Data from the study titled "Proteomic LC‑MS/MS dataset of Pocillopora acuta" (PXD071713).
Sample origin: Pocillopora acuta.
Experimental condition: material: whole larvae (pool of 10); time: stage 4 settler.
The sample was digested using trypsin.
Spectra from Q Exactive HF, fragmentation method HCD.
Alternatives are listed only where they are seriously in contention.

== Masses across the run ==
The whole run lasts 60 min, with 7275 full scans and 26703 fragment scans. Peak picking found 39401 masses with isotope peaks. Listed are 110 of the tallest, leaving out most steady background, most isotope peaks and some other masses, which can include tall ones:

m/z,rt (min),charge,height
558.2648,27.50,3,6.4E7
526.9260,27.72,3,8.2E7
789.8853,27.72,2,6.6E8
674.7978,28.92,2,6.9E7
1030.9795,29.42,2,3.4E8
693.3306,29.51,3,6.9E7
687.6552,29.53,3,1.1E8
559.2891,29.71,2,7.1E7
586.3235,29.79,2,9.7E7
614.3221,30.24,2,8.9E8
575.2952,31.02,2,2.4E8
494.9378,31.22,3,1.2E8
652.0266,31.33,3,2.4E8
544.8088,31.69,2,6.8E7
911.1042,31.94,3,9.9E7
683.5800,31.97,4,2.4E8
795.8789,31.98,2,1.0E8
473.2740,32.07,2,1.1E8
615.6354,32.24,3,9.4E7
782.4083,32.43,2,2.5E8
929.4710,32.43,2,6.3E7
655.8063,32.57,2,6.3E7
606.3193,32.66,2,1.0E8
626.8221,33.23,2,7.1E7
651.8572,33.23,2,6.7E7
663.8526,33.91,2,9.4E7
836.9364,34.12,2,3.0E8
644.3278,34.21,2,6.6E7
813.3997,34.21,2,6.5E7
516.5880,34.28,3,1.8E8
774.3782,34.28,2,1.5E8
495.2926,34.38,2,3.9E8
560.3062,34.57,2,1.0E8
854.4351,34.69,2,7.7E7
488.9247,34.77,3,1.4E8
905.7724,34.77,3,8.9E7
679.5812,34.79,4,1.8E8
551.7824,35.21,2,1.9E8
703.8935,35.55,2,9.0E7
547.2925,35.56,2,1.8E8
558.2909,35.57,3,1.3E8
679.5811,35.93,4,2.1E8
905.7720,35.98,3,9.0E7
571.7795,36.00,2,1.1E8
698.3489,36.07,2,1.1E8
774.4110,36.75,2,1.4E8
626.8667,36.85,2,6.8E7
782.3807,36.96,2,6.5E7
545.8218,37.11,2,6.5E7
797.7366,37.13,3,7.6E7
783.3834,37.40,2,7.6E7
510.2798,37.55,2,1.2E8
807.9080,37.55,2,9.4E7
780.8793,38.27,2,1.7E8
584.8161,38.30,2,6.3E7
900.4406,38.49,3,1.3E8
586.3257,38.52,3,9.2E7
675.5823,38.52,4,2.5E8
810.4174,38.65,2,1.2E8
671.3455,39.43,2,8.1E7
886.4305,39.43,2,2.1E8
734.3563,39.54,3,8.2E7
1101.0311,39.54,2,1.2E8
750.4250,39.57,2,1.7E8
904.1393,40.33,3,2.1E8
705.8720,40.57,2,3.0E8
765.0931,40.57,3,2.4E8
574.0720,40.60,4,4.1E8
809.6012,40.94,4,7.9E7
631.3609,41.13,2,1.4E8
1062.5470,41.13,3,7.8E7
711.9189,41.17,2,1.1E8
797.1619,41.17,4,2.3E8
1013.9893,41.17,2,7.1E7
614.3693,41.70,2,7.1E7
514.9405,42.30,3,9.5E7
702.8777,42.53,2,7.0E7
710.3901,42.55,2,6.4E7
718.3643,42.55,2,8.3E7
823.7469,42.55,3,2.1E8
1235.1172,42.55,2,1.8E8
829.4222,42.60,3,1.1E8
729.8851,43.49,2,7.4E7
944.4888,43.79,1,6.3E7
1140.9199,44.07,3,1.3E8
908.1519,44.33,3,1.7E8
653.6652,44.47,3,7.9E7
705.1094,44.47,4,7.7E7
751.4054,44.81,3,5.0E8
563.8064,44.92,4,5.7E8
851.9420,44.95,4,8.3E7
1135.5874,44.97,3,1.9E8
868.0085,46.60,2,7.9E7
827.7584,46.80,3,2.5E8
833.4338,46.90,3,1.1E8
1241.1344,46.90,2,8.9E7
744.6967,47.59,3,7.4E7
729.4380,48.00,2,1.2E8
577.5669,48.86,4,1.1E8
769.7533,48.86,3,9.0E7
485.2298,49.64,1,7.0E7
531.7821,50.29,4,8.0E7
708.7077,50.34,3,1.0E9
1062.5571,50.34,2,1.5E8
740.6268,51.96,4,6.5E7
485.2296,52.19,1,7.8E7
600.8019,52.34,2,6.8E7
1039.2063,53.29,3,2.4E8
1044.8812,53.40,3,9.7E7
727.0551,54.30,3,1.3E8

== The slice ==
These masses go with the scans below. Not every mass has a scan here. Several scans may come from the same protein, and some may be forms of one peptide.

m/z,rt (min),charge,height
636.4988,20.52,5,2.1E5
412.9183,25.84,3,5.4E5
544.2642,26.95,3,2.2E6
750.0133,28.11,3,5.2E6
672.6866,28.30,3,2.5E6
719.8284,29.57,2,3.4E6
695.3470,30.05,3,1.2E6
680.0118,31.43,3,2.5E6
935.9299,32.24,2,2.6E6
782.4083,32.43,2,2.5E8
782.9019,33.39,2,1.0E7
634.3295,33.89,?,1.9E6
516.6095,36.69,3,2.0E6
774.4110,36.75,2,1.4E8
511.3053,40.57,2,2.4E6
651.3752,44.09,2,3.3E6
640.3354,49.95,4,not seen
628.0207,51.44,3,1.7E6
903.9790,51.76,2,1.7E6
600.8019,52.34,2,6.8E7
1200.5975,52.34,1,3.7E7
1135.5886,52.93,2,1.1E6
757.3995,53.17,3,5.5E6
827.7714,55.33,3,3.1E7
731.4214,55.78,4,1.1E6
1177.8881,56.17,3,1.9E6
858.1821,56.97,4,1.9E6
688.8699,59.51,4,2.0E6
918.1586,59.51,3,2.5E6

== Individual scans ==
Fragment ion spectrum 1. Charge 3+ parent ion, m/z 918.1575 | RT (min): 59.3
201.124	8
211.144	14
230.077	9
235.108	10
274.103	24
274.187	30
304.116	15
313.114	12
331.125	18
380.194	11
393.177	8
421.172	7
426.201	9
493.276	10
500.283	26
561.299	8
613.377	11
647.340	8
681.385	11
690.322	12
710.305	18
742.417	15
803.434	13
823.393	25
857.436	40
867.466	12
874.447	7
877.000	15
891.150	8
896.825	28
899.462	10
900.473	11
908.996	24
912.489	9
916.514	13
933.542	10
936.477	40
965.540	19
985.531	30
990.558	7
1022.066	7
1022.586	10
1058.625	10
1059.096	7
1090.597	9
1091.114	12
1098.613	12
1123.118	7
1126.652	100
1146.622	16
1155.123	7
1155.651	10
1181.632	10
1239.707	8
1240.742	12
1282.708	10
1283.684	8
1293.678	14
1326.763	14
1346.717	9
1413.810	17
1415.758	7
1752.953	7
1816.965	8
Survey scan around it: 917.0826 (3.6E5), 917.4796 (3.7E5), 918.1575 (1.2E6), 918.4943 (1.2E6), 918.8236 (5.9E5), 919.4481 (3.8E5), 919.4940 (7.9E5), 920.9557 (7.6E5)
Top hit: DNTIEHLLPLFLTM[+15.9949]LKDEIPEVR - 99%
Protein: Phosphatase PP2A regulatory subunit A/Splicing factor 3B subunit 1-like HEAT repeat domain-containing protein (pdam_00017955, A0A3M6UAQ4, Pocillopora damicornis)
Fragment assignments:
211.144  internal LP
230.077  b2
274.187  y2
313.114  b3-H2O
331.125  b3
380.194  internal IEH
426.201  b4-H2O
493.276  y8++
500.283  y4
613.377  y5
647.340  b11++
710.305  b6
742.417  y6
823.393  b7
857.436  y7
877.000  y15-CH4SO++
896.825  precursor-CH4SO+++
900.473  y15-NH3++
908.996  y15++
912.489  precursor-NH3+++
933.542  y16-CH4SO++
936.477  b8
965.540  y16++
985.531  y8
1022.066  y17++
1090.597  y18++
1098.613  y9
1146.622  b10
1155.123  y19++
1282.708  y11-CH4SO
1293.678  b11
1346.717  y11
1816.965  y15

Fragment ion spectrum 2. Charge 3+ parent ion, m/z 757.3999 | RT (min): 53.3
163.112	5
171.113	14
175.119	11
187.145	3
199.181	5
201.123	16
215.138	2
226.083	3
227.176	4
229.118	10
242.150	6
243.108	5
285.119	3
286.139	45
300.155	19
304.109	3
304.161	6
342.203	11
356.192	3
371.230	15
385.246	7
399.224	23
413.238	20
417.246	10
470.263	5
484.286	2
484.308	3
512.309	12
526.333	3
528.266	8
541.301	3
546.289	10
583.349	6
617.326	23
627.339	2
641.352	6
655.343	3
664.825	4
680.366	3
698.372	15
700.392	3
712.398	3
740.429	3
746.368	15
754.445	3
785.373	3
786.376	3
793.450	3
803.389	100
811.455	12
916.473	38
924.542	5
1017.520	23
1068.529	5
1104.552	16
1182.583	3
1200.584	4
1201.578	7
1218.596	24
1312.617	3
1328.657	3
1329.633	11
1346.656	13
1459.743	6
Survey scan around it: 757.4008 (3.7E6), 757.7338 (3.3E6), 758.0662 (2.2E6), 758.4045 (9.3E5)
Top hit: AVDILADIIQNSTLGEAEIER - 99%
Protein: Mitochondrial-processing peptidase subunit beta (pdam_00016064, A0A3M6TVL9, Pocillopora damicornis)
Fragment assignments:
171.113  b2
175.119  y1
187.145  internal TL-CO
199.181  internal IL-CO
201.123  internal DI-CO
215.138  internal TL
227.176  internal IL
229.118  internal DI
242.150  internal IQ
243.108  internal QN
286.139  b3
300.155  internal LAD
304.161  y2
342.203  internal DIL
356.192  internal IQN
371.230  a4
399.224  b4
413.238  internal DILA
417.246  y3
470.263  internal DIIQ
512.309  b5
546.289  y4
583.349  b6
617.326  y5
664.825  y12-H2O++
680.366  b7-H2O
698.372  b7
746.368  y6
785.373  y7-H2O
786.376  y7-H2O 13C
793.450  b8-H2O
803.389  y7
811.455  b8
916.473  y8
924.542  b9
1017.520  y9
1104.552  y10
1200.584  y11-H2O
1201.578  y11-NH3
1218.596  y11
1329.633  y12-NH3
1346.656  y12
1459.743  y13

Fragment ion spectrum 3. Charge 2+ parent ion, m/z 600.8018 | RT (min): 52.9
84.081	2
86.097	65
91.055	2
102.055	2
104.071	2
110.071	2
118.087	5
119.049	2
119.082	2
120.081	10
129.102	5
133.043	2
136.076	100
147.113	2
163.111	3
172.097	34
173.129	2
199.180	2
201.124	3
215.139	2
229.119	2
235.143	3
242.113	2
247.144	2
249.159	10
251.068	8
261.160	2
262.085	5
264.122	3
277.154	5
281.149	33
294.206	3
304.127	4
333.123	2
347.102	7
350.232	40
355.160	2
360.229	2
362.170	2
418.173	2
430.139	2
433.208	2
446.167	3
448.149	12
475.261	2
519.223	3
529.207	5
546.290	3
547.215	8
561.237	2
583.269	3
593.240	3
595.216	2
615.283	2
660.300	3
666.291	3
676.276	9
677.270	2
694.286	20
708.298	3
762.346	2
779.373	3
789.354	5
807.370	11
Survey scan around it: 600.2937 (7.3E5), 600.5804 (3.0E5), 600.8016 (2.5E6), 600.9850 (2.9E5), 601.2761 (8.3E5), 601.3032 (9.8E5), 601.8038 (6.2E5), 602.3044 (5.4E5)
Top hit: TC[+57.0215]ADVFILYV - 99%
Protein: Uncharacterized protein (pdam_00006171, A0A3M6UTP1, Pocillopora damicornis)
Fragment assignments:
86.097  L/I immonium
118.087  y1
120.081  F immonium
133.043  C(cam) immonium
136.076  Y immonium
247.144  internal VF
249.159  internal LY-CO
261.160  internal FI
262.085  b2
277.154  internal LY
281.149  y2
333.123  b3
347.102  internal C[+57.0215]AD
360.229  internal VFI
362.170  internal DVF
430.139  b4-H2O
433.208  internal ADVF
446.167  internal C[+57.0215]ADV
448.149  b4
519.223  a5
529.207  b5-H2O
547.215  b5
666.291  a6
676.276  b6-H2O
694.286  b6
779.373  a7
789.354  b7-H2O
807.370  b7

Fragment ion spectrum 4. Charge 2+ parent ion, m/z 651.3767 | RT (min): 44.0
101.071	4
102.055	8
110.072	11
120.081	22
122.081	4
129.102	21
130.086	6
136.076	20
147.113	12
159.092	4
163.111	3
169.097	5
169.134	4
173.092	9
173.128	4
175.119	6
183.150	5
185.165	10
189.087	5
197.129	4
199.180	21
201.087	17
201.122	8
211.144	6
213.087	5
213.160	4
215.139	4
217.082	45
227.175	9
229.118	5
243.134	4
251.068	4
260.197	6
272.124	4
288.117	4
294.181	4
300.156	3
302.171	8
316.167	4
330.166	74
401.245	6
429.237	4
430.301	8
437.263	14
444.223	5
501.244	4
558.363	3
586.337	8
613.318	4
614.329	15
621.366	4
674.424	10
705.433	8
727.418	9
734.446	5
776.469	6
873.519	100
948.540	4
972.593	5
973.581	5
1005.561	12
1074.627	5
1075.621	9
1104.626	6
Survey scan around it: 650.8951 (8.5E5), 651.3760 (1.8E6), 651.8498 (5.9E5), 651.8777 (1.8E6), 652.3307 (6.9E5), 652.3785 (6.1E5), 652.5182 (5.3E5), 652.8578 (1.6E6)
Top hit: TDLVPAFQGLLK - 99%
Protein: Phosphatase PP2A regulatory subunit A/Splicing factor 3B subunit 1-like HEAT repeat domain-containing protein (pdam_00017955, A0A3M6UAQ4, Pocillopora damicornis)
Fragment assignments:
101.071  Q immonium
120.081  F immonium
129.102  y1-H2O
130.086  y1-NH3
147.113  y1
169.097  internal PA
169.134  internal VP-CO
185.165  internal LV-CO
189.087  a2
197.129  internal VP
199.180  internal LL-CO
201.122  internal DL-CO
213.160  internal LV
217.082  b2
227.175  internal LL
229.118  internal DL
260.197  y2
302.171  a3
316.167  internal PAF
330.166  b3
429.237  b4
430.301  y4
437.263  y8++
444.223  internal PAFQ
501.244  internal PAFQG
558.363  y5
614.329  internal PAFQGL
705.433  y6
776.469  y7
873.519  y8
972.593  y9

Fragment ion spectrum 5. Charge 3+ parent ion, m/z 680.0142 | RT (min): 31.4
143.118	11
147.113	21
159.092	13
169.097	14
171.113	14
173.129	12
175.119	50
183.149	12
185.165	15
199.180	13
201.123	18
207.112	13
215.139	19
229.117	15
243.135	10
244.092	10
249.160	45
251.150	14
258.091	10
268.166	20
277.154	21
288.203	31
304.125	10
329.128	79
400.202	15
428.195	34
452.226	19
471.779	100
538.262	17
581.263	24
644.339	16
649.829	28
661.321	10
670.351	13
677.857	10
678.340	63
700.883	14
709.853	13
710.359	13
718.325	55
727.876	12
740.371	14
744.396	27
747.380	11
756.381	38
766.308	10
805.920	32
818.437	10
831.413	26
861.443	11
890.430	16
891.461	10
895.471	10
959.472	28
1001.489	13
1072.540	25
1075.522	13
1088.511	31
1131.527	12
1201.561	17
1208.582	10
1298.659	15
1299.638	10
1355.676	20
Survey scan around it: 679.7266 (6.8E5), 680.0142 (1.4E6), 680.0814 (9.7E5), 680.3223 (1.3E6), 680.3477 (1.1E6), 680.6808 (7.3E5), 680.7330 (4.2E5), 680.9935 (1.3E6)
Top hit: C[+57.0215]PAVVGVGPIEQLHEYNR - 99%
Protein: Mitochondrial-processing peptidase subunit beta (pdam_00016064, A0A3M6TVL9, Pocillopora damicornis)
Fragment assignments:
143.118  internal AV-CO
169.097  internal PA
171.113  internal AV
175.119  y1
215.139  internal IE-CO
243.135  internal IE
251.150  internal LH
258.091  b2
268.166  internal PAV
329.128  b3
400.202  a4
428.195  b4
452.226  y3
581.263  y4
649.829  y10++
678.340  y11++
718.325  y5
727.876  y12++
740.371  b8
747.380  y13-H2O++
756.381  y13++
805.920  y14++
831.413  y6
959.472  y7
1088.511  y8
1298.659  y10
1355.676  y11

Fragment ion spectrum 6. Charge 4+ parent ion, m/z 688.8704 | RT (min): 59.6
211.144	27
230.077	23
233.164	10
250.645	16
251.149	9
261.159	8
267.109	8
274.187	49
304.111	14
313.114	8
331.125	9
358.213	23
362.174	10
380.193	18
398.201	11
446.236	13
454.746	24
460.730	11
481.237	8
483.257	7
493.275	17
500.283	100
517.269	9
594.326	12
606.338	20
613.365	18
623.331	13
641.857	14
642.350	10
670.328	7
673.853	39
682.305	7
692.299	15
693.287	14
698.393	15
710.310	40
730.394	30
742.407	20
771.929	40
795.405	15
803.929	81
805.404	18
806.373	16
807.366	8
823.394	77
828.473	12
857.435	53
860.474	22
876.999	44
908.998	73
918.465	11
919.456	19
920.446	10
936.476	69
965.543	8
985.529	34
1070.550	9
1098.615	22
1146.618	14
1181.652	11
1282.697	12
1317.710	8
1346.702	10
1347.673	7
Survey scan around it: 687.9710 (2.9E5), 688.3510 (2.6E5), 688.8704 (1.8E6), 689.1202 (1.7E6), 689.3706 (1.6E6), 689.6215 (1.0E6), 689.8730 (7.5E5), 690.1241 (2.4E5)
Same neutral mass as scan 1, at another charge and at about the same time. Recurring here: that scan's y6, y7, y8, y8++, y9, y11, y15++ and y16++.
Top hit: DNTIEHLLPLFLTM[+15.9949]LKDEIPEVR - 99%
Protein: Phosphatase PP2A regulatory subunit A/Splicing factor 3B subunit 1-like HEAT repeat domain-containing protein (pdam_00017955, A0A3M6UAQ4, Pocillopora damicornis)
Fragment assignments:
211.144  internal LP
230.077  b2
233.164  internal LF-CO
250.645  y4++
251.149  internal HL
261.159  internal LF
267.109  internal EH
274.187  y2
313.114  b3-H2O
331.125  b3
358.213  internal PLF
362.174  internal LTM[+15.9949]
380.193  internal IEH
481.237  internal TIEH
483.257  y4-NH3
493.275  y8++
500.283  y4
517.269  b9++
606.338  y15+++
613.365  y5
623.331  y10++
641.857  y11-CH4SO++
673.853  y11++
692.299  b6-H2O
693.287  b6-NH3
698.393  y12-CH4SO++
710.310  b6
730.394  y12++
742.407  y6
771.929  y13-CH4SO++
795.405  a7
803.929  y13++
806.373  b7-NH3
823.394  b7
828.473  y14-CH4SO++
857.435  y7
860.474  y14++
876.999  y15-CH4SO++
908.998  y15++
918.465  b8-H2O
919.456  b8-NH3
936.476  b8
965.543  y16++
985.529  y8
1070.550  b18++
1098.615  y9
1146.618  b10
1181.652  y10-CH4SO
1282.697  y11-CH4SO
1346.702  y11

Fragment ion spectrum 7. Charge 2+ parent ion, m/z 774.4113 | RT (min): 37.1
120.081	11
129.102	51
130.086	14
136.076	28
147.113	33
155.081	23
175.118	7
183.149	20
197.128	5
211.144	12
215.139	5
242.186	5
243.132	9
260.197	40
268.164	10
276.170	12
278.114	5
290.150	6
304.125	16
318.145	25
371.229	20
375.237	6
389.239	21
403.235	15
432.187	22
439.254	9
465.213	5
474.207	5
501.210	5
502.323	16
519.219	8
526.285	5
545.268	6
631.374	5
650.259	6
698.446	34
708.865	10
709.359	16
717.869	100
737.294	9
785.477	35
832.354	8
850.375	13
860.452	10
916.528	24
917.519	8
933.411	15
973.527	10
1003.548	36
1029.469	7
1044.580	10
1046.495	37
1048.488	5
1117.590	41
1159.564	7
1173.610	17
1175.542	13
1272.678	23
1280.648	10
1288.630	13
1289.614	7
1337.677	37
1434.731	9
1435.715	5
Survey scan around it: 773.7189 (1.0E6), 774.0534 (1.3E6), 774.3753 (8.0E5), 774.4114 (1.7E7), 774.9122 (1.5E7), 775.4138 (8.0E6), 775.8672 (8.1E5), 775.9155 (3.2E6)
Top hit: IPGYNSMSPVIELK - 99%
Protein: Uncharacterized protein (pdam_00006171, A0A3M6UTP1, Pocillopora damicornis)
Fragment assignments:
129.102  y1-H2O
130.086  y1-NH3
136.076  Y immonium
147.113  y1
155.081  internal PG
183.149  a2
197.128  internal PV
211.144  b2
215.139  internal IE-CO
242.186  y2-H2O
243.132  internal IE
260.197  y2
268.164  b3
278.114  internal YN
318.145  internal PGY
371.229  y3-H2O
389.239  y3
432.187  internal PGYN
439.254  internal PVIE
502.323  y4
519.219  internal PGYNS
545.268  b5
650.259  internal PGYNSM
698.446  y6
708.865  y13-H2O++
709.359  y13-NH3++
717.869  y13++
785.477  y7
850.375  b8
1003.548  y9
1029.469  b10-NH3
1046.495  b10
1117.590  y10
1280.648  y11
1288.630  b12
1337.677  y12
1434.731  y13

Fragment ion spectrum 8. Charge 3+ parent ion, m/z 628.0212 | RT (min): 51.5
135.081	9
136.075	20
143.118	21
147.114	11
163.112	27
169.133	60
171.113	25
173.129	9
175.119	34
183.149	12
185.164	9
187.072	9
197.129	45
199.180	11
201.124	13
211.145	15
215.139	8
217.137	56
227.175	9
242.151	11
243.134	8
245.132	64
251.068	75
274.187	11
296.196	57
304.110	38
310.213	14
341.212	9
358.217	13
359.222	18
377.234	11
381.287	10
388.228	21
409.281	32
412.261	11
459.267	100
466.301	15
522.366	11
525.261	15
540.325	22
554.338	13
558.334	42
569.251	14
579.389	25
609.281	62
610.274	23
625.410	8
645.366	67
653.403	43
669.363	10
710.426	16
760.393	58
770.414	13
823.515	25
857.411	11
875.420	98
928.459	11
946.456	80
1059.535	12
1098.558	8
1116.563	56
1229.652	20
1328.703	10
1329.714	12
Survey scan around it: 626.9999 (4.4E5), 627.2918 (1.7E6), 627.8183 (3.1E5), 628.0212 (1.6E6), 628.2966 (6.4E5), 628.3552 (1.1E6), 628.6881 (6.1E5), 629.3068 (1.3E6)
Top hit: LMLPVVIGLADDSVANVR - 99%
Protein: Phosphatase PP2A regulatory subunit A/Splicing factor 3B subunit 1-like HEAT repeat domain-containing protein (pdam_00017955, A0A3M6UAQ4, Pocillopora damicornis)
Fragment assignments:
143.118  internal IG-CO
169.133  internal PV-CO
171.113  internal IG
175.119  y1
183.149  internal LP-CO
187.072  internal AD
197.129  internal PV
211.145  internal LP
217.137  a2
242.151  internal GLA
245.132  b2
274.187  y2
296.196  internal PVV
310.213  internal LPV
358.217  b3
388.228  y3
409.281  internal LPVV
459.267  y4
466.301  internal PVVIG
554.338  b5
558.334  y5
579.389  internal PVVIGL
625.410  a6
645.366  y6
653.403  b6
760.393  y7
823.515  b8
857.411  y8-H2O
875.420  y8
946.456  y9
1059.535  y10
1098.558  y11-H2O
1116.563  y11
1229.652  y12
1328.703  y13
1329.714  y13 13C

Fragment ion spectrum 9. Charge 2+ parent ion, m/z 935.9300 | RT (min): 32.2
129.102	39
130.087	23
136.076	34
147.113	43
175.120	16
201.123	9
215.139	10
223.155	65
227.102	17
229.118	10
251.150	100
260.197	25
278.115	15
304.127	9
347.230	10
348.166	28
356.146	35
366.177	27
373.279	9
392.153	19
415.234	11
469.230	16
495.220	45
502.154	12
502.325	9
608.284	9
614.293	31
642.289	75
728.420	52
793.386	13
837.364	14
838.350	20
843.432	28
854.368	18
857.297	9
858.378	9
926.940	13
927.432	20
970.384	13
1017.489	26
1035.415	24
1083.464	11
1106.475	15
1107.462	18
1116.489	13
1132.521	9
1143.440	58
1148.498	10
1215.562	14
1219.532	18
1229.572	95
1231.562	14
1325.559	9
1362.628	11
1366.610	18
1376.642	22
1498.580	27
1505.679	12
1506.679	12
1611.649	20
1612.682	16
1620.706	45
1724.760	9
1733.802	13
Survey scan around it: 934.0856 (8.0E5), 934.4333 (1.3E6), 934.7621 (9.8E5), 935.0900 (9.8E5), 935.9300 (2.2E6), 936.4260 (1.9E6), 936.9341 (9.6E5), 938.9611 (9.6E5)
Top hit: HLDEFPDC[+57.0215]EPEELIK - 99%
Protein: Proteasome subunit alpha type (pdam_00000203, A0A3M6UX03, Pocillopora damicornis)
Fragment assignments:
129.102  y1-H2O
130.087  y1-NH3
147.113  y1
201.123  internal LD-CO
223.155  a2
227.102  internal EP
229.118  internal LD
251.150  b2
260.197  y2
348.166  b3-H2O
356.146  internal EPE
366.177  b3
373.279  y3
469.230  internal PEEL
495.220  b4
502.325  y4
614.293  a5
642.289  b5
728.420  y6
854.368  b7
1017.489  y8
1132.521  y9
1143.440  b9
1229.572  y10
1376.642  y11
1498.580  b12
1505.679  y12
1506.679  y12 13C
1620.706  y13
1724.760  b14
1733.802  y14

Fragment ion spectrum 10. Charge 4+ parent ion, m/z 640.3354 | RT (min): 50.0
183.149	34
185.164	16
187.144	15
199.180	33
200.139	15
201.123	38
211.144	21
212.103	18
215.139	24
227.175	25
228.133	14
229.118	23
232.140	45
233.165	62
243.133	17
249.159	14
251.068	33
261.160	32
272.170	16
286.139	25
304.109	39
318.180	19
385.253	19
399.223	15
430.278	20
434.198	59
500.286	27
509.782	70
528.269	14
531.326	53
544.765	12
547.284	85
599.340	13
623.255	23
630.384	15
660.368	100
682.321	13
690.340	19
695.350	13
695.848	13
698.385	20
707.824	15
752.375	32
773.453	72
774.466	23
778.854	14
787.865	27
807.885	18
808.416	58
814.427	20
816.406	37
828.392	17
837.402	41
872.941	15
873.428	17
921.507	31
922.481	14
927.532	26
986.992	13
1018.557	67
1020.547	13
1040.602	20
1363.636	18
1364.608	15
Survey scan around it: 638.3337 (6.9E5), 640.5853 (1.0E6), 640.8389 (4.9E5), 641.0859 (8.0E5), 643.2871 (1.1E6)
Top hit: AVDILADIIQNSTLGEAEIERER isolated at M+3 - 90%
Protein: Mitochondrial-processing peptidase subunit beta (pdam_00016064, A0A3M6TVL9, Pocillopora damicornis)
Fragment assignments:
286.139  b3
399.223  b4
544.765  y9++
695.350  y12++
695.848  y12++ 13C
698.385  b7
752.375  y13++
807.885  y14-NH3++
816.406  y14++
872.941  y15++
986.992  y17++

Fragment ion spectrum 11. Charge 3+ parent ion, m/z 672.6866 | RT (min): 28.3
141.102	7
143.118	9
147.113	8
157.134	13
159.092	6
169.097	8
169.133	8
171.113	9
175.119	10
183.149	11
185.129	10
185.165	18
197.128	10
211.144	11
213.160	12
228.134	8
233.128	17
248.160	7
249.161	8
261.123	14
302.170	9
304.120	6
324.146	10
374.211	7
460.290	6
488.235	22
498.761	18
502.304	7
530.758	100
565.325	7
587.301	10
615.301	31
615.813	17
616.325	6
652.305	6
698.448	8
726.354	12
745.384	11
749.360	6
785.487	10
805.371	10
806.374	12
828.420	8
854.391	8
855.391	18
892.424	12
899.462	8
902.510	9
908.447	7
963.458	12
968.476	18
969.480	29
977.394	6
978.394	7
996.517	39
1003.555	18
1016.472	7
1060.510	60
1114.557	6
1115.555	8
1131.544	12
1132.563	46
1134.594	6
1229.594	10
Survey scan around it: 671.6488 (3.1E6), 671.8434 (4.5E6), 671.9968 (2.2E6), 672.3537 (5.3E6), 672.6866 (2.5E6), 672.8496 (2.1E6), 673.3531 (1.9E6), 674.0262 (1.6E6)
Top hit: WHKIPGYNSM[+15.9949]SPVIELK isolated at M+1 - 35%; else WHKIP[+15.9949]GYNSMSPVIELK isolated at M+1 - 20%; else something unlisted - 45%
Too few site-determining ions to place the modification firmly.
Protein: Uncharacterized protein (pdam_00006171, A0A3M6UTP1, Pocillopora damicornis), if the peptide is right
Fragment assignments (top candidate):
147.113  y1
159.092  W immonium
324.146  b2
498.761  b8++
565.325  b4
698.448  y6
785.487  y7
996.517  b8

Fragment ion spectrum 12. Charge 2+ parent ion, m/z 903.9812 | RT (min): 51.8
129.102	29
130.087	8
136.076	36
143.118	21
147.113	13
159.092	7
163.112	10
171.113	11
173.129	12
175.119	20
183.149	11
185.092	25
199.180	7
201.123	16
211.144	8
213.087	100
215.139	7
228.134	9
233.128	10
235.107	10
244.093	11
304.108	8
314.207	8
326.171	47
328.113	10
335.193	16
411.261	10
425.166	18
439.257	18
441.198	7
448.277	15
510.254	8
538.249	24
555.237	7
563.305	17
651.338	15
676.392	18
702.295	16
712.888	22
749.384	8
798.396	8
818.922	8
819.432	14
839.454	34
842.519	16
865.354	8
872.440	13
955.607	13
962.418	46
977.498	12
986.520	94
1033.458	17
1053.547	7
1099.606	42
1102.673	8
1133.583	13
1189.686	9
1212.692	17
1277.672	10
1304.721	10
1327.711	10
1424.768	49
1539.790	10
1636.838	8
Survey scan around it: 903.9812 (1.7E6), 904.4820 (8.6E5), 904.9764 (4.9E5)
Top hit: GLPDPDLIFYLDISTK - 99%
Protein: Thymidylate kinase (pdam_00001348, A0A3M6TKV1, Pocillopora damicornis)
Fragment assignments:
129.102  y1-H2O
130.087  y1-NH3
136.076  Y immonium
143.118  a2
147.113  y1
171.113  b2
326.171  internal LPD
328.113  internal DPD
335.193  y3
425.166  internal PDPD
439.257  internal PDLI
441.198  internal DPDL
448.277  y4
538.249  internal PDPDL
563.305  y5
651.338  internal PDPDLI
676.392  y6
712.888  y12++
749.384  internal PDLIFY
818.922  y14++
839.454  y7
986.520  y8
1099.606  y9
1212.692  y10
1327.711  y11
1424.768  y12
1539.790  y13
1636.838  y14

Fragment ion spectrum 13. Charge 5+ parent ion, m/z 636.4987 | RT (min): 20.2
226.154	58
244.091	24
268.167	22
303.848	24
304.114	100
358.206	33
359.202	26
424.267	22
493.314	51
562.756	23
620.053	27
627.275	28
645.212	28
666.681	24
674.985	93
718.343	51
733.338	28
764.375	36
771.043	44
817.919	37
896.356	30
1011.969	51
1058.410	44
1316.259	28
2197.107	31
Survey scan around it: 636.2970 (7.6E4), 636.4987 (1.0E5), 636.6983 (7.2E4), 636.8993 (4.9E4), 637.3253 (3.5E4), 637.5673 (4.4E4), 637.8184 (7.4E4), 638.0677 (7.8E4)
Top hit: no reliable match

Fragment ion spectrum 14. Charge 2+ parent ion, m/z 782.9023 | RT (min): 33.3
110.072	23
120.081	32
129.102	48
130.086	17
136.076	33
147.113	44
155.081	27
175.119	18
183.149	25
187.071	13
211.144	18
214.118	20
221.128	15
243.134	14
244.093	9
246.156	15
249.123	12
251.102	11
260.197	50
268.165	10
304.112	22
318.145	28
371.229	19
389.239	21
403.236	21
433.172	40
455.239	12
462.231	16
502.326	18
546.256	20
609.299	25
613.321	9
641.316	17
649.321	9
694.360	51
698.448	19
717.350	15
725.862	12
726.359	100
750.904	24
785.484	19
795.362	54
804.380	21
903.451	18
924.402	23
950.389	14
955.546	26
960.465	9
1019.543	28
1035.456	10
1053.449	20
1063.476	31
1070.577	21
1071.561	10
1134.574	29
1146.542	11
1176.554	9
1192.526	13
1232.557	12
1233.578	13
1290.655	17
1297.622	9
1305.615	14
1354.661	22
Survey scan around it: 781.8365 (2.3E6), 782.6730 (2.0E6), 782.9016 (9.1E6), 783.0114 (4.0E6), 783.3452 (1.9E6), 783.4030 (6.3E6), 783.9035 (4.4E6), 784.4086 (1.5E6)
Relative to scan 7, the neutral mass is about 16.98 Da heavier. Recurring here: scan 7's b2, b3, y1, y2, y3, y4, y6 and y7. Moved by the same mass: that scan's b10 to 1063.476, b12 to 1305.615, y10 to 1134.574, y11 to 1297.622, y12 to 1354.661.
Top hit: IPGYN[+0.9840]SM[+15.9949]SPVIELK - 99%
Protein: Uncharacterized protein (pdam_00006171, A0A3M6UTP1, Pocillopora damicornis)
Fragment assignments:
129.102  y1-H2O
130.086  y1-NH3
136.076  Y immonium
147.113  y1
155.081  internal PG
183.149  a2
211.144  b2
243.134  internal IE
260.197  y2
268.165  b3
318.145  internal PGY
371.229  y3-H2O
389.239  y3
433.172  internal PGYN[+0.9840]
502.326  y4
546.256  b5
649.321  y11++
694.360  y13-CH4SO++
698.448  y6
717.350  y13-H2O++
726.359  y13++
750.904  precursor-CH4SO++
785.484  y7
955.546  y9-CH4SO
1019.543  y9
1063.476  b10
1070.577  y10-CH4SO
1134.574  y10
1176.554  b11
1290.655  y12-CH4SO
1297.622  y11
1305.615  b12
1354.661  y12

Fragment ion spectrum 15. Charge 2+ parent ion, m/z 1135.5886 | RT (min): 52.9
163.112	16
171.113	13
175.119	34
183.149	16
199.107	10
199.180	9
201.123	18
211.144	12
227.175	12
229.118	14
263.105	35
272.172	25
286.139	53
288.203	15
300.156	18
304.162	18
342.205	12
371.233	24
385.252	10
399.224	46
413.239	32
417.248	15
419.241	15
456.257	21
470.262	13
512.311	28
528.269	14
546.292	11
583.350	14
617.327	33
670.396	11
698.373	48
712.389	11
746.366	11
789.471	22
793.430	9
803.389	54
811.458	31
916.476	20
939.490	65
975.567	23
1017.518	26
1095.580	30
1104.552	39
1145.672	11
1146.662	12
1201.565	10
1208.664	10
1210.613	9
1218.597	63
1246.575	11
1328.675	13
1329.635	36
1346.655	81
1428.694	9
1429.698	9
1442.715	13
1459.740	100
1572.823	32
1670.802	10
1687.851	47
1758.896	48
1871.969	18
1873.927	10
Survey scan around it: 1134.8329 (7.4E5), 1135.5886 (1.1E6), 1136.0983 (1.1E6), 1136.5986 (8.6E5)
Same neutral mass as scan 2, in a different charge state and at about the same time. Shared peaks include that scan's y6, y7, y8, y9, y10, y11, y12 and y13.
Top hit: AVDILADIIQNSTLGEAEIER - 90%
Protein: Mitochondrial-processing peptidase subunit beta (pdam_00016064, A0A3M6TVL9, Pocillopora damicornis)
Fragment assignments:
171.113  b2
175.119  y1
199.180  internal IL-CO
201.123  internal DI-CO
227.175  internal IL
229.118  internal DI
286.139  b3
300.156  internal LAD
304.162  y2
342.205  internal DIL
399.224  b4
413.239  internal DILA
417.248  y3
470.262  internal DIIQ
512.311  b5
546.292  y4
583.350  b6
617.327  y5
698.373  b7
746.366  y6
803.389  y7
811.458  b8
916.476  y8
1017.518  y9
1104.552  y10
1201.565  y11-NH3
1218.597  y11
1329.635  y12-NH3
1346.655  y12
1442.715  y13-NH3
1459.740  y13
1572.823  y14
1687.851  y15
1758.896  y16
1871.969  y17

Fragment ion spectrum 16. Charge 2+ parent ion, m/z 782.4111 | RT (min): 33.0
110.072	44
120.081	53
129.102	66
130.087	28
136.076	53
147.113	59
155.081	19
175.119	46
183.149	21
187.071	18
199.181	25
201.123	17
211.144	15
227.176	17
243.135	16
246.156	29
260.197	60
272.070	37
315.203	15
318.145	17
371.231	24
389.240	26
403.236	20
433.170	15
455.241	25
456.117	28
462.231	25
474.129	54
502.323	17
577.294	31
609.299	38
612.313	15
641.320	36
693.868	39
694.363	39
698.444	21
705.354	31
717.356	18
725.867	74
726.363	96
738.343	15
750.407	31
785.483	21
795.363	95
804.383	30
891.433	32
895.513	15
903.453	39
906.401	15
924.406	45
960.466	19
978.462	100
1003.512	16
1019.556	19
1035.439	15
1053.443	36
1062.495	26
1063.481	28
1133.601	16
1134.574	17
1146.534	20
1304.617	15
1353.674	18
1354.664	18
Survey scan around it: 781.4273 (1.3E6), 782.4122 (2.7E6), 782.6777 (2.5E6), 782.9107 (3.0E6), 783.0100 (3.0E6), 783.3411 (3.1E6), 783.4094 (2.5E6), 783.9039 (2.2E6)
Relative to scan 14, this peptide measures about 0.98 Da lighter. The peaks in common include that scan's b2, y1, y2, y3, y4, y6 and y7. Moved by the same mass, divided by the ion's charge: scan 14's b10 to 1062.495, b12 to 1304.617, y12 to 1353.674, y13++ to 725.867.
Top hit: IPGYNSM[+15.9949]SPVIELK - 99%
Protein: Uncharacterized protein (pdam_00006171, A0A3M6UTP1, Pocillopora damicornis)
Fragment assignments:
129.102  y1-H2O
130.087  y1-NH3
136.076  Y immonium
147.113  y1
183.149  a2
211.144  b2
260.197  y2
318.145  internal PGY
371.231  y3-H2O
389.240  y3
502.323  y4
693.868  y13-CH4SO++
694.363  y13-CH4SO++ 13C
698.444  y6
717.356  y13-NH3++
725.867  y13++
726.363  y13++ 13C
750.407  precursor-CH4SO++
785.483  y7
1062.495  b10
1304.617  b12
1353.674  y12
Likely also present: AFVHWYVGEGM[+15.9949]EEGEFSEAR/3 at m/z 782.68, with y1 175.119, y2 246.156, b4 455.241, y4 462.231, y5 609.299, b5 641.320, y6 738.343, y7 795.363, b6 804.383, b7 903.453, y8 924.406, y9 1053.443, b10 1146.534

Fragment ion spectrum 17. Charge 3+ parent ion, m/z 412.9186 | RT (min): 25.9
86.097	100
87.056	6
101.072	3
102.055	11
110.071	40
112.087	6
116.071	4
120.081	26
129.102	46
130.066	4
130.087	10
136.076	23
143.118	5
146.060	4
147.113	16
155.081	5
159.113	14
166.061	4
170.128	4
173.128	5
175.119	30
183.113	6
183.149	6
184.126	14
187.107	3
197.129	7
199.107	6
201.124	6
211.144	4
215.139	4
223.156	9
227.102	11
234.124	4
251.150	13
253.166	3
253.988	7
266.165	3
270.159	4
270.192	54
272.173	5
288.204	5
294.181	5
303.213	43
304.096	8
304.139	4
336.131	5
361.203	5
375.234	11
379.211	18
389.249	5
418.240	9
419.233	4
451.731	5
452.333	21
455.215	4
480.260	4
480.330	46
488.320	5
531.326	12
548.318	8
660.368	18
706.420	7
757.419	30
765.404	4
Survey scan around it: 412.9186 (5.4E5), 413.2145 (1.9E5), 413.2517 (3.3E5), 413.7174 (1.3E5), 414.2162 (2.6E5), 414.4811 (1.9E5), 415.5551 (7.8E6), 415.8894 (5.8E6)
Top hit: RIPLPELDKR - 99%
Protein: Mitochondrial-processing peptidase subunit beta (pdam_00016064, A0A3M6TVL9, Pocillopora damicornis)
Fragment assignments:
86.097  L/I immonium
102.055  E immonium
112.087  R-NH3 immonium
175.119  y1
183.149  internal IP-CO
184.126  b3++
199.107  internal PE-CO
211.144  internal IP
227.102  internal PE
253.166  b2-NH3
266.165  y4++
270.192  b2
303.213  y2
379.211  y6++
418.240  y3
452.333  a4
455.215  internal PELD
480.330  b4
531.326  y4
660.368  y5
706.420  b6
757.419  y6

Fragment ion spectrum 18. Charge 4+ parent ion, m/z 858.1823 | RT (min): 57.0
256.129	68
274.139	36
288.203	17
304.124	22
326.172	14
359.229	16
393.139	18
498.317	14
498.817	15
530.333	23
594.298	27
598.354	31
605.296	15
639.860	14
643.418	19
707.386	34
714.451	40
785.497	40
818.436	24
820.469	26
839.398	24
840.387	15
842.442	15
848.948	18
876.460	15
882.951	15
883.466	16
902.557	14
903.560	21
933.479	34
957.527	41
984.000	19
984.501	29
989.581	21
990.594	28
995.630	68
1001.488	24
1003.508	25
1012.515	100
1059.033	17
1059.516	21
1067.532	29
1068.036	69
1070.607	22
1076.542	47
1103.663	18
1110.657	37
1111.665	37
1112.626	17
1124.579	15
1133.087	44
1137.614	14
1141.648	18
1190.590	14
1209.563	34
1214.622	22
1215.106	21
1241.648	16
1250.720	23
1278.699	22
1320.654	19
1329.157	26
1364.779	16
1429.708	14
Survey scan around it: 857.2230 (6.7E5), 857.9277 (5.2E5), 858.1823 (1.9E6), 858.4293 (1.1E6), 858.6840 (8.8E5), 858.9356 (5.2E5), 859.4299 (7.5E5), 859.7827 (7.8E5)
Top hit: TTAIGQSINDYLQGTTELEDHAIHLLFSANR isolated at M+1 - 98%
Protein: Thymidylate kinase (pdam_00001348, A0A3M6TKV1, Pocillopora damicornis)
Fragment assignments:
256.129  b3-H2O
274.139  b3
393.139  internal NDY
594.298  y5
639.860  y11++
707.386  y6
818.436  y14++
820.469  y7
882.951  y15++
933.479  y16++
957.527  y8
984.000  y17++
984.501  y17++ 13C
1001.488  b10
1003.508  y18-H2O++
1012.515  y18++
1067.532  y19-H2O++
1068.036  y19-NH3++
1070.607  y9
1076.542  y19++
1124.579  y20-NH3++
1133.087  y20++
1141.648  y10
1214.622  y21++
1278.699  y11
1320.654  y23-NH3++
1329.157  y23++

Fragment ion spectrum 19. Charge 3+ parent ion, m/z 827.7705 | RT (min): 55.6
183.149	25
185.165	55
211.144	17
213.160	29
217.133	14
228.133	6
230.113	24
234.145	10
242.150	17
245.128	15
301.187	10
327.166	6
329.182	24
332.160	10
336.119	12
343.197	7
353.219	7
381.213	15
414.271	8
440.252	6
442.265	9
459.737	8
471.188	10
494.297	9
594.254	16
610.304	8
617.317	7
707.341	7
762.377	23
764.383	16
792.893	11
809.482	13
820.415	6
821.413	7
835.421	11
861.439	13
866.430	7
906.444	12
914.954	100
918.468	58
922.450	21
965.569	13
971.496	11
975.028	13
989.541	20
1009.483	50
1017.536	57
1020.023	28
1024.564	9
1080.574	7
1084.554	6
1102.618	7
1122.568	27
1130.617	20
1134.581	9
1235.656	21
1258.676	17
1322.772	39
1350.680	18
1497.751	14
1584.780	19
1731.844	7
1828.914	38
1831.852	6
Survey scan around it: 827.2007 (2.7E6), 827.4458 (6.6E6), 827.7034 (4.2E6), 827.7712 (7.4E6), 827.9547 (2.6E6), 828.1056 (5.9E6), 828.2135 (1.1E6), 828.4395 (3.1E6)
Top hit: TTSSLFRDTLLTFTHVQLENR isolated at M+2 - 35%; else something unlisted - 65%
Protein: Uncharacterized protein (pdam_00015284, A0A3M6TNY5, Pocillopora damicornis), if the peptide is right
Fragment assignments:
821.413  precursor-NH3+++
835.421  y14-NH3++
861.439  b15++
1009.483  b9
1122.568  b10
1235.656  b11

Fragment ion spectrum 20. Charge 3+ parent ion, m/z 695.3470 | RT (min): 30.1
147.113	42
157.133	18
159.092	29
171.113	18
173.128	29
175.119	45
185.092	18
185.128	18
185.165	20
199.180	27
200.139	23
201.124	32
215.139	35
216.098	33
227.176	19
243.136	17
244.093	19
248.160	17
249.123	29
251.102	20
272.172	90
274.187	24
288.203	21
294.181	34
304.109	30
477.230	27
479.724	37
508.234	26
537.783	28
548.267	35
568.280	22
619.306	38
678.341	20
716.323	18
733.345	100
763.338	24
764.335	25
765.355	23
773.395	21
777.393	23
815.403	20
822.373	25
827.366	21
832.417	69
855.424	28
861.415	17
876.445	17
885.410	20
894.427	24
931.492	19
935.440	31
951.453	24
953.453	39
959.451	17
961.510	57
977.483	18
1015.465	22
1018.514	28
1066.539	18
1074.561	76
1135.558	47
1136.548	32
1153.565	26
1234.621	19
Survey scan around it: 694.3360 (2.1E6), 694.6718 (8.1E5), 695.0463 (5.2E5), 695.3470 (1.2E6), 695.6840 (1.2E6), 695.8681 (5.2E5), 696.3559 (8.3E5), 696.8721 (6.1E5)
Top hit: LAWVGHDSSISVVNAANESK - 90%
Protein: Actin-related protein 2/3 complex subunit (pdam_00018505, A0A3M6TET8, Pocillopora damicornis)
Fragment assignments:
147.113  y1
157.133  a2
159.092  W immonium
185.128  b2
477.230  y4
548.267  y5
568.280  b11-H2O++
619.306  y6
716.323  y7-NH3
733.345  y7
832.417  y8
931.492  y9
935.440  b9-H2O
953.453  b9
977.483  y19-NH3++
1018.514  y10
1066.539  b10
1135.558  b11-H2O
1153.565  b11
1234.621  b12-H2O

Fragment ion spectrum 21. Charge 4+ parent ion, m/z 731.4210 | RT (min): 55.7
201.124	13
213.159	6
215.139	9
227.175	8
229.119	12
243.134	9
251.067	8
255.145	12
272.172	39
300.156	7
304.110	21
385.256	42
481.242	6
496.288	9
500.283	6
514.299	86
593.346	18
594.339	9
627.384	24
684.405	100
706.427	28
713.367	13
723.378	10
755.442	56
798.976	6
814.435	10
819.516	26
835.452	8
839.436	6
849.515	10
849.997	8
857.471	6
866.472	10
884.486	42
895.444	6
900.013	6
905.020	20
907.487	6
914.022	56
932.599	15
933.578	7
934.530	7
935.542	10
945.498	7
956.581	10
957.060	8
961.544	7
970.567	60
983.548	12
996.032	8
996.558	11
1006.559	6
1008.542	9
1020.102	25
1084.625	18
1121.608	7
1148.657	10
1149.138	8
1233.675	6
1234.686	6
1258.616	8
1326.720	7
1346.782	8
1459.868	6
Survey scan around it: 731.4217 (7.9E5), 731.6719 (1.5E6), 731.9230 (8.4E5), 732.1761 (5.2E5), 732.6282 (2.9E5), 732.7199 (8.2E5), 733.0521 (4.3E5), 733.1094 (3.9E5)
Top hit: LLTHQLLLTALELHTELVEAGLEIPR - 99%
Protein: Uncharacterized protein (pdam_00015284, A0A3M6TNY5, Pocillopora damicornis)
Fragment assignments:
201.124  internal VE-CO
213.159  internal LV
215.139  internal LT
227.175  b2
229.119  internal VE
243.134  internal LE
255.145  y2-NH3
272.172  y2
300.156  internal VEA
385.256  y3
481.242  internal ELHT
496.288  y4-H2O
514.299  y4
593.346  b5
627.384  y5
684.405  y6
706.427  b6
723.378  y13-H2O++
755.442  y7
798.976  b14++
819.516  b7
849.515  b15++
866.472  y8-H2O
884.486  y8
905.020  b16-H2O++
914.022  b16++
932.599  b8
961.544  b17-H2O++
970.567  b17++
983.548  y9
996.032  y18++
1020.102  b18++
1084.625  b19++
1148.657  b21++
1326.720  y12
1346.782  b12
1459.868  b13

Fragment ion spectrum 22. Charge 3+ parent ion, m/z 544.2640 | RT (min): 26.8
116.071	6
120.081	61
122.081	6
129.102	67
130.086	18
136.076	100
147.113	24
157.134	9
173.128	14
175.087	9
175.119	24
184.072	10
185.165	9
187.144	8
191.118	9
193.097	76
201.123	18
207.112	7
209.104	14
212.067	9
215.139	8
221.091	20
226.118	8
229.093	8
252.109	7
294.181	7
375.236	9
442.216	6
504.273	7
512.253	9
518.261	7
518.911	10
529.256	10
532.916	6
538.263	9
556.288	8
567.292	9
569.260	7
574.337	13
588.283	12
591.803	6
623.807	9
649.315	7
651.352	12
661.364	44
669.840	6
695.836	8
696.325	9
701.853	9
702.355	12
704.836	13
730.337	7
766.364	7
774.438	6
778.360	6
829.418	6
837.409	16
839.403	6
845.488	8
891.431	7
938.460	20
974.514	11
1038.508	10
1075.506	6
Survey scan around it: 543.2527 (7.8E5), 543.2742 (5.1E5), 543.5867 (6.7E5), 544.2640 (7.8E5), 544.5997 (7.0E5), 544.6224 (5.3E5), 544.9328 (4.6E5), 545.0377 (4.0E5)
Top hit: NNGVAHFLEHM[+15.9949]AFK - 99%
Protein: Mitochondrial-processing peptidase subunit beta (pdam_00016064, A0A3M6TVL9, Pocillopora damicornis)
Fragment assignments:
120.081  F immonium
129.102  y1-H2O
130.086  y1-NH3
147.113  y1
212.067  b2-NH3
229.093  b2
294.181  y2
512.253  y4
538.263  precursor-H2O+++
556.288  y9-CH4SO++
588.283  y9++
591.803  y10-CH4SO++
623.807  y10++
649.315  y5
701.853  y12++
702.355  y12++ 13C
778.360  y6
891.431  y7
974.514  y8-CH4SO
1038.508  y8

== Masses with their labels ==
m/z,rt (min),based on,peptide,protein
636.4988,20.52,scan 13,unknown,-
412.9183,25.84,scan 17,RIPLPELDKR,Mitochondrial-processing peptidase subunit beta (A0A3M6TVL9)
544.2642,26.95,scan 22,NNGVAHFLEHM[+15.9949]AFK,Mitochondrial-processing peptidase subunit beta (A0A3M6TVL9)
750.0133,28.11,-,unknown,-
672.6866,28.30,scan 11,WHKIPGYNSM[+15.9949]SPVIELK isolated at M+1 (only a guess),"Uncharacterized protein (A0A3M6UTP1), if the peptide is right"
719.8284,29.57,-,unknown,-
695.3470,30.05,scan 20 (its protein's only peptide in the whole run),LAWVGHDSSISVVNAANESK,Actin-related protein 2/3 complex subunit (A0A3M6TET8) (rests on one peptide)
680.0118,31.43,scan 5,C[+57.0215]PAVVGVGPIEQLHEYNR,Mitochondrial-processing peptidase subunit beta (A0A3M6TVL9)
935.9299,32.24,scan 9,HLDEFPDC[+57.0215]EPEELIK,Proteasome subunit alpha type (A0A3M6UX03)
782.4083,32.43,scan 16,IPGYNSM[+15.9949]SPVIELK,Uncharacterized protein (A0A3M6UTP1)
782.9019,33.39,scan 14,IPGYN[+0.9840]SM[+15.9949]SPVIELK,Uncharacterized protein (A0A3M6UTP1)
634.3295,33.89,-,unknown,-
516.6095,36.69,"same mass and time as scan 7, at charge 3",IPGYNSMSPVIELK,Uncharacterized protein (A0A3M6UTP1)
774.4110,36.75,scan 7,IPGYNSMSPVIELK,Uncharacterized protein (A0A3M6UTP1)
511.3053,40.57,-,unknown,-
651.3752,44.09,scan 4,TDLVPAFQGLLK,Phosphatase PP2A regulatory subunit A/Splicing factor 3B subunit 1-like HEAT repeat domain-containing protein (A0A3M6UAQ4)
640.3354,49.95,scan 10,AVDILADIIQNSTLGEAEIERER isolated at M+3,Mitochondrial-processing peptidase subunit beta (A0A3M6TVL9)
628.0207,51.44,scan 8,LMLPVVIGLADDSVANVR,Phosphatase PP2A regulatory subunit A/Splicing factor 3B subunit 1-like HEAT repeat domain-containing protein (A0A3M6UAQ4)
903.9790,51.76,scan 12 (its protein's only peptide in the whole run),GLPDPDLIFYLDISTK,Thymidylate kinase (A0A3M6TKV1) (rests on one peptide)
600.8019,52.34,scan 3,TC[+57.0215]ADVFILYV,Uncharacterized protein (A0A3M6UTP1)
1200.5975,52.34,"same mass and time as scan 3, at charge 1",TC[+57.0215]ADVFILYV,Uncharacterized protein (A0A3M6UTP1)
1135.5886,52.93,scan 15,AVDILADIIQNSTLGEAEIER,Mitochondrial-processing peptidase subunit beta (A0A3M6TVL9)
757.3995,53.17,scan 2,AVDILADIIQNSTLGEAEIER,Mitochondrial-processing peptidase subunit beta (A0A3M6TVL9)
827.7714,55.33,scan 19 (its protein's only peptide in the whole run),TTSSLFRDTLLTFTHVQLENR isolated at M+2 (only a guess),"Uncharacterized protein (A0A3M6TNY5), if the peptide is right (rests on one peptide)"
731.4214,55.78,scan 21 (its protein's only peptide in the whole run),LLTHQLLLTALELHTELVEAGLEIPR,Uncharacterized protein (A0A3M6TNY5) (rests on one peptide)
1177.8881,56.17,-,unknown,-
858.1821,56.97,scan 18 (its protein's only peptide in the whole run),TTAIGQSINDYLQGTTELEDHAIHLLFSANR isolated at M+1,Thymidylate kinase (A0A3M6TKV1) (rests on one peptide)
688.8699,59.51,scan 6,DNTIEHLLPLFLTM[+15.9949]LKDEIPEVR,Phosphatase PP2A regulatory subunit A/Splicing factor 3B subunit 1-like HEAT repeat domain-containing protein (A0A3M6UAQ4)
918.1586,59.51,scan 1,DNTIEHLLPLFLTM[+15.9949]LKDEIPEVR,Phosphatase PP2A regulatory subunit A/Splicing factor 3B subunit 1-like HEAT repeat domain-containing protein (A0A3M6UAQ4)

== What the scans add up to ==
- Scans 1, 4, 6 and 8: 3 peptides of Phosphatase PP2A regulatory subunit A/Splicing factor 3B subunit 1-like HEAT repeat domain-containing protein (pdam_00017955, A0A3M6UAQ4, Pocillopora damicornis). These scans cover residues 281-292, 359-381 and 520-537 of its 586 residues.
- Scans 2, 5, 10, 15, 17 and 22: 5 peptides of Mitochondrial-processing peptidase subunit beta (pdam_00016064, A0A3M6TVL9, Pocillopora damicornis). These scans cover residues 92-105, 149-171, 427-436 and 457-474 of its 484 residues.
- Scans 3, 7, 14 and 16: 2 peptides of Uncharacterized protein (pdam_00006171, A0A3M6UTP1, Pocillopora damicornis). These scans cover residues 121-134 and 305-314 of its 314 residues. Scan 11 may belong here too.
- Scans 12 and 18: 2 peptides of Thymidylate kinase (pdam_00001348, A0A3M6TKV1, Pocillopora damicornis). These scans cover residues 51-81 and 127-142 of its 216 residues.